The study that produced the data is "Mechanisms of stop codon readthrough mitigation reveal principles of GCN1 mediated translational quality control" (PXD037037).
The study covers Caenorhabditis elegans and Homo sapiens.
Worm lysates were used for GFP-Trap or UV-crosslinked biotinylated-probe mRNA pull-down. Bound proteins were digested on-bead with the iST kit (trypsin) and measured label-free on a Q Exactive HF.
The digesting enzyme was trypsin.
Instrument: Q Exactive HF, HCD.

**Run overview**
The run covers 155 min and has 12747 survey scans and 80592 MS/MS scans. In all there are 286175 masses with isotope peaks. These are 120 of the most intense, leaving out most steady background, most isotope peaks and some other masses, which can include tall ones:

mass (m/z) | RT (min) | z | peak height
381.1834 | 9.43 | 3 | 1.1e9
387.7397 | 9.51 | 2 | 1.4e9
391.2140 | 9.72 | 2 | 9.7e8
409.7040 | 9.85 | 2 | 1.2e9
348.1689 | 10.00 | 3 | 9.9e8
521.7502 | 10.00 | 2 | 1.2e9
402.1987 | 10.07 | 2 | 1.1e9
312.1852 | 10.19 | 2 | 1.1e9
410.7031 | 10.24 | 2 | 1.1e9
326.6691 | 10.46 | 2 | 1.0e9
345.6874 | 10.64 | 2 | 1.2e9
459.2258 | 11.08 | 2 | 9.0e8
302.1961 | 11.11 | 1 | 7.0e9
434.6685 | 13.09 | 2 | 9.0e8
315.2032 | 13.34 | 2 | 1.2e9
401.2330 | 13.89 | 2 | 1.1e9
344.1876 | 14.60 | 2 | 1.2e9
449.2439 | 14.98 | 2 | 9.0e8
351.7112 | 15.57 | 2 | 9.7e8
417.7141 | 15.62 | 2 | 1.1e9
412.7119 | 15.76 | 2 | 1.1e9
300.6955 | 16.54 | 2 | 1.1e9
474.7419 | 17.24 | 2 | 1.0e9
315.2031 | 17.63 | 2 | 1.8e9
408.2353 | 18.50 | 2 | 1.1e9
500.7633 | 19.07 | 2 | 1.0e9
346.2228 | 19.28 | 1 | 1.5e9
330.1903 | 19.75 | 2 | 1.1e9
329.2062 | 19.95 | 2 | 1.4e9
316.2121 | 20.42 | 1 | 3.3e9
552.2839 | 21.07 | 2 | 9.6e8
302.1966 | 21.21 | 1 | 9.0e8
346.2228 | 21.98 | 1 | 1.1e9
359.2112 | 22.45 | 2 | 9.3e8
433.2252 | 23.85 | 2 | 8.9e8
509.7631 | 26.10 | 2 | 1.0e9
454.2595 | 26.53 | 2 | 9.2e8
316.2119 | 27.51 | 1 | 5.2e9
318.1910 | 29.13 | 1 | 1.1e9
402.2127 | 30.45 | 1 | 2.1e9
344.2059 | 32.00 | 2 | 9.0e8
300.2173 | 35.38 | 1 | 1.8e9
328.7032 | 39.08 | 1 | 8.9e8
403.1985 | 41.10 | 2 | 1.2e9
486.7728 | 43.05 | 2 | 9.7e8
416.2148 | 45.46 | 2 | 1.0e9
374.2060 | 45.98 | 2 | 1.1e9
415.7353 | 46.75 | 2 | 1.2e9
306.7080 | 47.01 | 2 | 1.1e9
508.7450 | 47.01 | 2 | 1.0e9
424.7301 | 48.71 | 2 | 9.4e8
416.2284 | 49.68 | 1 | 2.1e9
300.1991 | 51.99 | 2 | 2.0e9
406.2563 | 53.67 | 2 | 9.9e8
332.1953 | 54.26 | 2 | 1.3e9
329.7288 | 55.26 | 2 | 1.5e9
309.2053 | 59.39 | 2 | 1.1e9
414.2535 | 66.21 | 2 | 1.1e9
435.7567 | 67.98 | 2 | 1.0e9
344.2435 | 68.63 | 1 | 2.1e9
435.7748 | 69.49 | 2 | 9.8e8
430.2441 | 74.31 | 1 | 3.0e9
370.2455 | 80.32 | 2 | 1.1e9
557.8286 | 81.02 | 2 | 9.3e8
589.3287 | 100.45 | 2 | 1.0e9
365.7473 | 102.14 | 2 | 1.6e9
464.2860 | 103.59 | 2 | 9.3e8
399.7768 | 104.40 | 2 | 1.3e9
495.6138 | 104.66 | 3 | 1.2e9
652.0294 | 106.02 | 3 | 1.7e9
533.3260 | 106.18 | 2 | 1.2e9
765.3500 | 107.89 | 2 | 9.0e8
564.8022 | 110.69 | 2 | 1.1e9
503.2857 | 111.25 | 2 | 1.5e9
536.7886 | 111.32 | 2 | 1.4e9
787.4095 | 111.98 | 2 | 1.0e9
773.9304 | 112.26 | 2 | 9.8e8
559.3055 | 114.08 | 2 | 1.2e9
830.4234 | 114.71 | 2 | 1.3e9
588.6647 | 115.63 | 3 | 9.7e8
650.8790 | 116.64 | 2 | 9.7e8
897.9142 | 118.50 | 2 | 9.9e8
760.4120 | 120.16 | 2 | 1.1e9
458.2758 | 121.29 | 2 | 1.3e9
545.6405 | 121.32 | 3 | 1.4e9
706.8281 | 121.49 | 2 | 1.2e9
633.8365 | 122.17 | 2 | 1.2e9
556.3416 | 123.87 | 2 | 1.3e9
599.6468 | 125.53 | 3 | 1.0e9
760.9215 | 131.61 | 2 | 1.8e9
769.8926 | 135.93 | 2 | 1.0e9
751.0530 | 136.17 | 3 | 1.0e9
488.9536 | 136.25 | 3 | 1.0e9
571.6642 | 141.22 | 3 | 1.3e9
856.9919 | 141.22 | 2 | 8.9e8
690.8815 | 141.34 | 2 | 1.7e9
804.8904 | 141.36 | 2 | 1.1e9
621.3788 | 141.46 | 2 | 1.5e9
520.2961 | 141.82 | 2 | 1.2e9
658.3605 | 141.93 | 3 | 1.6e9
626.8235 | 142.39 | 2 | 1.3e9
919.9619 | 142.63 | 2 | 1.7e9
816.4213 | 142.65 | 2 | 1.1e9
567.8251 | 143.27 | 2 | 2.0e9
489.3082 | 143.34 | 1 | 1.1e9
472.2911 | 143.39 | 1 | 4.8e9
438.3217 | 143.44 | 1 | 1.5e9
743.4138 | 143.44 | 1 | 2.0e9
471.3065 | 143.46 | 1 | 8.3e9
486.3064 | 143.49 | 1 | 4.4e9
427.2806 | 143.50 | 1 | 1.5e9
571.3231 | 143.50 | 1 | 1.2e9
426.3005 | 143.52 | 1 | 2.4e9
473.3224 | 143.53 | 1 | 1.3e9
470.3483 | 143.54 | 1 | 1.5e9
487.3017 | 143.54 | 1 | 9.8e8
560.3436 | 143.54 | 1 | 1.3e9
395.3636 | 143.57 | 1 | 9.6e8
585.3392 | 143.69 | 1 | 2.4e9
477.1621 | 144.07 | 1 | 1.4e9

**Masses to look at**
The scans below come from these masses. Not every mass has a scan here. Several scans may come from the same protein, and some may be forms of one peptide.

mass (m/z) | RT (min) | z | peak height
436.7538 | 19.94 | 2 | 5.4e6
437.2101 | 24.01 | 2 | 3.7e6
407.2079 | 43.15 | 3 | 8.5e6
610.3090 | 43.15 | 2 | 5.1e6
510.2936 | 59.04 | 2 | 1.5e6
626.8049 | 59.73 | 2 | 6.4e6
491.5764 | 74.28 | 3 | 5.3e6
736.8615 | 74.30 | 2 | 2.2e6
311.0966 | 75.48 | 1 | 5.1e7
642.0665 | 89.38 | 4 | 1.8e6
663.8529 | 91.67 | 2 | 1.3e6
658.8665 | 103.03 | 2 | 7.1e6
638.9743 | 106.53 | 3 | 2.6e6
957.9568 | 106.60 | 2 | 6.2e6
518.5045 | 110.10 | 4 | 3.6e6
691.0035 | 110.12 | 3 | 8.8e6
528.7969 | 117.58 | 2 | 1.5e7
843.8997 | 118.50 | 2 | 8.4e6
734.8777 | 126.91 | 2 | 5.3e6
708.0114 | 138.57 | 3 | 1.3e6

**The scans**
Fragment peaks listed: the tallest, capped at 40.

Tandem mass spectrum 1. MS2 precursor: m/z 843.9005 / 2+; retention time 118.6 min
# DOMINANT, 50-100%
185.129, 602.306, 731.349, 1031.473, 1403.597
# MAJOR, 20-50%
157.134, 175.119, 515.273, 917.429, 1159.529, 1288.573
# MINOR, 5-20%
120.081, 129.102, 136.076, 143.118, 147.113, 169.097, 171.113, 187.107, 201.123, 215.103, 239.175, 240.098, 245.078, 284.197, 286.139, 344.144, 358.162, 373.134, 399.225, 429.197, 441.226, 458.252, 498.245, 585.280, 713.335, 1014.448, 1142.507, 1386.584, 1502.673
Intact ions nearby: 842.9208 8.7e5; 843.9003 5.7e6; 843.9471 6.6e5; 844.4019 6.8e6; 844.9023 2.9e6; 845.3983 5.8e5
Peptide: LAVDEQNWESGPWR
Confidence: very strong
Other contenders: none close
Marked peaks: 175.119: y1, 458.252: y3, 515.273: y4, 602.306: y5, 731.349: y6, 917.429: y7, 1031.473: y8, 1159.529: y9, 1288.573: y10, 1403.597: y11, 1502.673: y12, 185.129: b2, 284.197: b3, 399.225: b4, 441.226: y3-NH3, 498.245: y4-NH3, 585.280: y5-NH3, 713.335: y6-H2O, 1014.448: y8-NH3, 1142.507: y9-NH3, 1386.584: y11-NH3, 157.134: a2, 143.118: int AV-CO, 171.113: int AV, 187.107: int VD-CO, 215.103: int VD, 245.078: int DE, 286.139: int AVD, 344.144: int VDE, 373.134: int DEQ

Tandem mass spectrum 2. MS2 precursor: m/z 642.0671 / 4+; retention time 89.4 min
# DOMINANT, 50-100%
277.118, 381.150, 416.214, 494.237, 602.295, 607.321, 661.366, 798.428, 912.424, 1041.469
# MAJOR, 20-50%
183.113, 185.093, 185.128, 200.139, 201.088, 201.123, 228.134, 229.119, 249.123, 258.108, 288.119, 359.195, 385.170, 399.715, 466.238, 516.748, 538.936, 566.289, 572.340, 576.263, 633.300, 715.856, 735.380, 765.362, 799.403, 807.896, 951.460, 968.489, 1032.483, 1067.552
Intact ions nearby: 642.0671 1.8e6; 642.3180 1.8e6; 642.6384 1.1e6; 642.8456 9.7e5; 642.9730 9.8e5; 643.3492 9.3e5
Peptide: DGAHIIQTDPSAEVVSM(+15.99)HGTSIGAR
Confidence: strong
Other contenders: none close
Marked peaks: 661.366: y7, 798.428: y8, 399.715: y8(2+), 1032.483: y10, 516.748: y10(2+), 566.289: y11(2+), 715.856: y14(2+), 807.896: y16(2+), 538.936: y16(3+), 381.150: b4, 494.237: b5, 607.321: b6, 735.380: b7, 951.460: b9, 968.489: y10-CH4SO, 359.195: b7-H2O(2+), 466.238: a5, 183.113: int SI-H2O, 185.093: int PS, 201.088: int AE, 201.123: int SI, 229.119: int EV, 288.119: int SAE, 385.170: int PSAE

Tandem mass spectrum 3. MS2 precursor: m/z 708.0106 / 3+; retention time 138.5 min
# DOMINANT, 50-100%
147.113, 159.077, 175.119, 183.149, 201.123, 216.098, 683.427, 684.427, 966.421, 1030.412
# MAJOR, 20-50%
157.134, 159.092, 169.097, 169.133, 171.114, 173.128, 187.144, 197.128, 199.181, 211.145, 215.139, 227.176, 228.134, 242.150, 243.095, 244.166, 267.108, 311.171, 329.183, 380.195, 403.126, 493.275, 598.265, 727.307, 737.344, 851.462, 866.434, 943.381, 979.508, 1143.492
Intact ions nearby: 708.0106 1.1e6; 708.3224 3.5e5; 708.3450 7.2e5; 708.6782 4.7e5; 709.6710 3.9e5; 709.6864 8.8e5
Peptide: ASSQLLEHLISSEEFREM(+15.99)
Confidence: strong
Other contenders: none close
Marked peaks: 598.265: y4, 727.307: y5, 943.381: y7, 1030.412: y8, 1143.492: y9, 159.077: b2, 866.434: b8, 979.508: b9, 966.421: y8-CH4SO, 311.171: int SQL-H2O, 329.183: int SQL, 380.195: int LEH, 493.275: int LLEH

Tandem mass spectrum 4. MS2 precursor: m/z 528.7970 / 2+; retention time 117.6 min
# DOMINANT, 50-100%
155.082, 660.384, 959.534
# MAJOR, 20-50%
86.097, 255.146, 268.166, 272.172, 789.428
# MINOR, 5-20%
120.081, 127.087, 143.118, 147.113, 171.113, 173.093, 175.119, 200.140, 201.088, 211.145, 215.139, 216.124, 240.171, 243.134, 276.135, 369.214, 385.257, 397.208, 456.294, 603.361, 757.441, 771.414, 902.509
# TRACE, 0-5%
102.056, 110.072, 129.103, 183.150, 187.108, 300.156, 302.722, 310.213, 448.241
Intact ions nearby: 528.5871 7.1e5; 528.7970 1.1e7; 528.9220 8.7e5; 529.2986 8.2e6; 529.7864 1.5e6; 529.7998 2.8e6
Peptide: PGLEGFALPR
Confidence: very strong
Other contenders: none close
Marked peaks: 175.119: y1, 272.172: y2, 385.257: y3, 456.294: y4, 603.361: y5, 660.384: y6, 789.428: y7, 902.509: y8, 959.534: y9, 155.082: b2, 268.166: b3, 397.208: b4, 255.146: y2-NH3, 771.414: y7-H2O, 127.087: a2, 240.171: a3, 369.214: a4, 143.118: int GL-CO, 171.113: int GL, 183.150: int LP-CO, 211.145: int LP, 215.139: int LE-CO, 243.134: int LE, 276.135: int GFA, 300.156: int GLE, 86.097: L/I immonium, 102.056: E immonium, 120.081: F immonium

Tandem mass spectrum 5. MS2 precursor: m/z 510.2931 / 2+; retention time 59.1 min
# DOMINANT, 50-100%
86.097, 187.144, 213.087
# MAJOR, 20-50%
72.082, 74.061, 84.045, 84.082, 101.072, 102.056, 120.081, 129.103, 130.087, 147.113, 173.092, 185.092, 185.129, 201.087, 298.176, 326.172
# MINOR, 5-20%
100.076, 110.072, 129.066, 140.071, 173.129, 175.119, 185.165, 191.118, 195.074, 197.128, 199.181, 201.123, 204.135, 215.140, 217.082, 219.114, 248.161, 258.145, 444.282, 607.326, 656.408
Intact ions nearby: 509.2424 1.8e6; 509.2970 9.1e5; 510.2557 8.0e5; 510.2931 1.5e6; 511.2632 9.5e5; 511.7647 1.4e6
Peptide: unidentified

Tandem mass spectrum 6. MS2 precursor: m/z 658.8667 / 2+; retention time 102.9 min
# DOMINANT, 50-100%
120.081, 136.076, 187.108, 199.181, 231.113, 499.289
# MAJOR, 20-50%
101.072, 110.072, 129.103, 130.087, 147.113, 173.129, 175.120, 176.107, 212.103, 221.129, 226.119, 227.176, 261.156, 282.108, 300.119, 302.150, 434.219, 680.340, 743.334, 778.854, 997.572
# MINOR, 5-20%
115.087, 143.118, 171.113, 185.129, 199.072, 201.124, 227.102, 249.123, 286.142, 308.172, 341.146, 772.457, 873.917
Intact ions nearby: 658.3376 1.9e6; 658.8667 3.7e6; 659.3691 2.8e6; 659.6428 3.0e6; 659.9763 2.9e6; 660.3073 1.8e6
Peptide: FTAPQDGILLNK
Confidence: strong
Other contenders: none close
Marked peaks: 147.113: y1, 261.156: y2, 772.457: y7, 997.572: y9, 499.289: y9(2+), 249.123: b2, 129.103: y1-H2O, 130.087: y1-NH3, 231.113: b2-H2O, 302.150: b3-H2O, 221.129: a2, 286.142: int DGI, 341.146: int PQD, 101.072: Q immonium, 120.081: F immonium

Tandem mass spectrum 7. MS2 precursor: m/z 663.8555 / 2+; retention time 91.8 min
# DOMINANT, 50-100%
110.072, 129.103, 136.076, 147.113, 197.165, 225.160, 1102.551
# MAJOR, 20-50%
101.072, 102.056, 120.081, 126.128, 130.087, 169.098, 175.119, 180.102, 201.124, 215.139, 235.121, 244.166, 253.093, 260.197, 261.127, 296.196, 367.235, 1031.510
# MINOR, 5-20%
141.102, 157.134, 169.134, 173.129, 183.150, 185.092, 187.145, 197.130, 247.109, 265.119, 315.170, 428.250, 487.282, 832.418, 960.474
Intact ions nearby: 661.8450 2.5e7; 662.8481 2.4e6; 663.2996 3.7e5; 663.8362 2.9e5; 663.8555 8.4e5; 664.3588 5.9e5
Peptide: unknown

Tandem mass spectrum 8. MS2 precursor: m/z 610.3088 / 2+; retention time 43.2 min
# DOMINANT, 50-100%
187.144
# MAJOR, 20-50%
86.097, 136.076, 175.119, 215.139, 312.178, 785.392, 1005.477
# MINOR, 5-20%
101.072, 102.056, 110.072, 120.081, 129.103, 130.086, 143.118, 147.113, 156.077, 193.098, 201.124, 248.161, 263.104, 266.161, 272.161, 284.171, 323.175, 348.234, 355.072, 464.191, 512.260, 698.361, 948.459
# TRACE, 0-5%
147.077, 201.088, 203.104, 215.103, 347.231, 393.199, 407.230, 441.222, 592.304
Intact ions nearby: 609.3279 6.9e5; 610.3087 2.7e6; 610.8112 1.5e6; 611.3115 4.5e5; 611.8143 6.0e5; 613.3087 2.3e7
Peptide: TLGYSSVAEHR
Confidence: very strong
Other contenders: none close
Marked peaks: 175.119: y1, 312.178: y2, 441.222: y3, 512.260: y4, 698.361: y6, 785.392: y7, 393.199: y7(2+), 948.459: y8, 1005.477: y9, 215.139: b2, 272.161: b3, 187.144: a2, 201.088: int AE, 86.097: L/I immonium, 102.056: E immonium, 110.072: H immonium, 136.076: Y immonium

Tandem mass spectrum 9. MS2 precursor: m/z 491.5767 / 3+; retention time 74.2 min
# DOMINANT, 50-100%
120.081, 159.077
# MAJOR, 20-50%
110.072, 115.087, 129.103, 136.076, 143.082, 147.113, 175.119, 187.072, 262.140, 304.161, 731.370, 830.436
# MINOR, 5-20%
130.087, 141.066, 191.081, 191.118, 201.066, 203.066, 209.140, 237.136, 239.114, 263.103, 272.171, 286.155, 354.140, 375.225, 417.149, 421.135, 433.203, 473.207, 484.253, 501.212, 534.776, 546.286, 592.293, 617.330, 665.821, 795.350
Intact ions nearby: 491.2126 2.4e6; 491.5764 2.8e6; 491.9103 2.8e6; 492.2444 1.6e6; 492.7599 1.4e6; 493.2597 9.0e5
Peptide: AAFDTHVNALEER
Confidence: very strong
Other contenders: none close
Marked peaks: 175.119: y1, 304.161: y2, 433.203: y3, 546.286: y4, 617.330: y5, 731.370: y6, 830.436: y7, 484.253: y8(2+), 534.776: y9(2+), 592.293: y10(2+), 665.821: y11(2+), 143.082: b2, 286.155: y2-H2O, 115.087: a2, 209.140: int HV-CO, 237.136: int HV, 239.114: int TH, 263.103: int FD, 354.140: int DTH, 501.212: int FDTH, 110.072: H immonium, 120.081: F immonium

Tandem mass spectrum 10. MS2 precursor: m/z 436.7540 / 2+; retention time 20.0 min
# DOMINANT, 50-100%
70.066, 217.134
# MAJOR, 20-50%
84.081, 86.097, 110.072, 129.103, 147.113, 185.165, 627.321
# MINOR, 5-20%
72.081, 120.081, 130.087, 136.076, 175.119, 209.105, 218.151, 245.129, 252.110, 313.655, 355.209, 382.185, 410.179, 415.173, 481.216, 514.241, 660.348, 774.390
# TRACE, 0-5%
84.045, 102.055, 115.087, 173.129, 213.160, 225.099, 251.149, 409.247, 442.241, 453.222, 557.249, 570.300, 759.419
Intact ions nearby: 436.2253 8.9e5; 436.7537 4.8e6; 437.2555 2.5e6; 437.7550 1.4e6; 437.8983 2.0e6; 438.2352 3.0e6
Peptide: LVNHYVK
Confidence: very strong
Other contenders: none close
Marked peaks: 147.113: y1, 409.247: y3, 660.348: y5, 759.419: y6, 213.160: b2, 627.321: b5, 129.103: y1-H2O, 130.087: y1-NH3, 185.165: a2, 415.173: int NHY, 514.241: int VNHY, 72.081: V immonium, 84.081: K-NH3 immonium, 86.097: L/I immonium, 110.072: H immonium, 136.076: Y immonium

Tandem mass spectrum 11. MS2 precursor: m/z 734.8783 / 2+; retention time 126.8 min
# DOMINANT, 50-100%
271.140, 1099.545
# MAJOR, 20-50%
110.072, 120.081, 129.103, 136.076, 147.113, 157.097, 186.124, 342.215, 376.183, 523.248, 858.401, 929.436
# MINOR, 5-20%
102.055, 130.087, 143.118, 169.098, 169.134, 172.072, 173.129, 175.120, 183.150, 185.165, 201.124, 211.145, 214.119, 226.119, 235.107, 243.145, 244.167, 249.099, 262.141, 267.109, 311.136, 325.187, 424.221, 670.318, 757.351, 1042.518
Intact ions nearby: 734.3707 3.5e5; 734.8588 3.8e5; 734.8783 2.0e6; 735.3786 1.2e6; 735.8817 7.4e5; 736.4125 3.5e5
Peptide: VGNVGLATSFFNDK
Confidence: very strong
Other contenders: none close
Marked peaks: 147.113: y1, 262.141: y2, 376.183: y3, 523.248: y4, 670.318: y5, 757.351: y6, 858.401: y7, 929.436: y8, 1042.518: y9, 1099.545: y10, 157.097: b2, 271.140: b3, 130.087: y1-NH3, 129.103: a2, 243.145: a3, 172.072: int GN, 186.124: int NV-CO, 214.119: int NV, 235.107: int SF, 120.081: F immonium

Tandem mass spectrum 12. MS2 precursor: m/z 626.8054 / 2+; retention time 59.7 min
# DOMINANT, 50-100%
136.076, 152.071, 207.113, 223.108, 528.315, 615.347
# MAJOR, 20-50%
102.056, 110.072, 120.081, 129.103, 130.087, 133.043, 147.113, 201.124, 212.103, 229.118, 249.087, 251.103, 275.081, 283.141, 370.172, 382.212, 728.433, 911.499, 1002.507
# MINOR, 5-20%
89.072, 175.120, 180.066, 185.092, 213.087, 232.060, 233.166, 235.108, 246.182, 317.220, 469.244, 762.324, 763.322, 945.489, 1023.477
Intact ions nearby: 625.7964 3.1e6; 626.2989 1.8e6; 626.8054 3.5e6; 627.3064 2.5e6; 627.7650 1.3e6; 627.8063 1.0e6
Peptide: unknown

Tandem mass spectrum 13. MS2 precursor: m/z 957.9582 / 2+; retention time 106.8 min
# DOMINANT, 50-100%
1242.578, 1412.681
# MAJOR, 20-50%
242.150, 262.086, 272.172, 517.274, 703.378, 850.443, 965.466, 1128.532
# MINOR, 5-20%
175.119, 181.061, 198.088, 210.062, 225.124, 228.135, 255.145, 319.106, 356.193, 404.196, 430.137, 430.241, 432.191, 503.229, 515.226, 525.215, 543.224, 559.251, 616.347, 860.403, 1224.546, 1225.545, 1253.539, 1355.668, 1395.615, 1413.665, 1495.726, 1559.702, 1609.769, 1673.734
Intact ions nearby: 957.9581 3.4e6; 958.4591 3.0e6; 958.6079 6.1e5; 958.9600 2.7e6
Peptide: LQNM(+15.99)GINYDFSVSGTPR
Confidence: very strong
Other contenders: none close
Marked peaks: 175.119: y1, 272.172: y2, 430.241: y4, 517.274: y5, 616.347: y6, 703.378: y7, 850.443: y8, 965.466: y9, 1128.532: y10, 1242.578: y11, 1355.668: y12, 1412.681: y13, 242.150: b2, 356.193: b3, 503.229: b4, 255.145: y2-NH3, 1225.545: y11-NH3, 1495.726: y14-CH4SO, 1609.769: y15-CH4SO, 225.124: b2-NH3, 543.224: b5-NH3, 228.135: int IN, 262.086: int NM(+15.99), 319.106: int NM(+15.99)G, 432.191: int NM(+15.99)GI

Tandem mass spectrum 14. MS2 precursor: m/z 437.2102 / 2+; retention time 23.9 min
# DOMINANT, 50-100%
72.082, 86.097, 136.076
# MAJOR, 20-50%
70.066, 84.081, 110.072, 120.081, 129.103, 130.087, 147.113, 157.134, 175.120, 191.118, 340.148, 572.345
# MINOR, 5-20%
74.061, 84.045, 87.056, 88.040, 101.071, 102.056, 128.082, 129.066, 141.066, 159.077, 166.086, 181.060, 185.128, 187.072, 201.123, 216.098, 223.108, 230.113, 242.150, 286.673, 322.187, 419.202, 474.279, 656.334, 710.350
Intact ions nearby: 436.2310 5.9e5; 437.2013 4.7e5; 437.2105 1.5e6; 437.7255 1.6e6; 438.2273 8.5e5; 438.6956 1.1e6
Peptide: YSQNSFK
Confidence: strong
Other contenders: none close
Marked peaks: 147.113: y1, 710.350: y6, 129.103: y1-H2O, 130.087: y1-NH3, 223.108: a2, 84.045: Q-NH3 immonium, 84.081: K-NH3 immonium, 87.056: N immonium, 101.071: Q immonium, 120.081: F immonium, 136.076: Y immonium

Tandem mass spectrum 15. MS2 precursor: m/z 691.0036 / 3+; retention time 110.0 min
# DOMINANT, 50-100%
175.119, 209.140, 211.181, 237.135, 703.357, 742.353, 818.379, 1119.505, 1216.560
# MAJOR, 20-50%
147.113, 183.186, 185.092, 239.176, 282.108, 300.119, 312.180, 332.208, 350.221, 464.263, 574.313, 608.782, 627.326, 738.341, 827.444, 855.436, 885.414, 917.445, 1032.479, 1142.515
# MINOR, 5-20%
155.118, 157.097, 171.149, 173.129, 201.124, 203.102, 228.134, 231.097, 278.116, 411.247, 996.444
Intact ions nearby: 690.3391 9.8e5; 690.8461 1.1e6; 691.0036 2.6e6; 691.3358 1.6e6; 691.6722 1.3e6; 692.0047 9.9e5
Peptide: HVINYDLPSDVDEYVHR
Confidence: very strong
Other contenders: none close
Marked peaks: 175.119: y1, 312.180: y2, 411.247: y3, 574.313: y4, 703.357: y5, 818.379: y6, 917.445: y7, 1032.479: y8, 1119.505: y9, 1216.560: y10, 608.782: y10(2+), 237.135: b2, 350.221: b3, 464.263: b4, 627.326: b5, 742.353: b6, 855.436: b7, 332.208: b3-H2O, 209.140: a2, 827.444: a7, 157.097: int PS-CO, 185.092: int PS, 228.134: int IN, 278.116: int NY, 282.108: int PSD-H2O, 300.119: int PSD

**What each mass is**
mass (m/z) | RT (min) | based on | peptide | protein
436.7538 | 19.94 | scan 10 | LVNHYVK | mcm-5
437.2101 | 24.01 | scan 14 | YSQNSFK | abce-1
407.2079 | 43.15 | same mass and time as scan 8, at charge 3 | TLGYSSVAEHR | eelo-2
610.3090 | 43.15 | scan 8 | TLGYSSVAEHR | eelo-2
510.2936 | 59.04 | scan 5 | unlabelled | -
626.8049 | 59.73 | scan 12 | unlabelled | -
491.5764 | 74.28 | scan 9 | AAFDTHVNALEER | lin-41
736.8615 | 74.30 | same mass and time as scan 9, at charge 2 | AAFDTHVNALEER | lin-41
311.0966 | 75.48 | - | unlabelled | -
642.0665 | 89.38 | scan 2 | DGAHIIQTDPSAEVVSM(+15.99)HGTSIGAR | pas-6
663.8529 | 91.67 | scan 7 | unlabelled | -
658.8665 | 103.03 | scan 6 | FTAPQDGILLNK | lin-41
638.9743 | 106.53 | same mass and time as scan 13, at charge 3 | LQNM(+15.99)GINYDFSVSGTPR | nifk-1
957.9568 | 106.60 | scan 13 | LQNM(+15.99)GINYDFSVSGTPR | nifk-1
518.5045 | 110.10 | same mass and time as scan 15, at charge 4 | HVINYDLPSDVDEYVHR | laf-1
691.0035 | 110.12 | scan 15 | HVINYDLPSDVDEYVHR | laf-1
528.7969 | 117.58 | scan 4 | PGLEGFALPR | mcm-5
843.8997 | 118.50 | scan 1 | LAVDEQNWESGPWR | eelo-2
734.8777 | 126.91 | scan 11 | VGNVGLATSFFNDK | laf-1
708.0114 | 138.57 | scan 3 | ASSQLLEHLISSEEFREM(+15.99) | ppm-1.A

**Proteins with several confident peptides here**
- Scans 1 and 8: 2 peptides of Peptidase M3A/M3B catalytic domain-containing protein (eelo-2, O62512). These scans cover residues 274-287 and 345-355 of its 772 residues.
- Scans 4 and 10: 2 peptides of DNA replication licensing factor mcm-5 (mcm-5, Q21902). These scans cover residues 186-195 and 602-608 of its 759 residues.
- Scans 6 and 9: 2 peptides of Protein lin-41 (lin-41, Q9U489). These scans cover residues 564-576 and 671-682 of its 1147 residues.
- Scans 11 and 15: 2 peptides of ATP-dependent RNA helicase laf-1 (laf-1, D0PV95). These scans cover residues 563-579 and 586-599 of its 708 residues.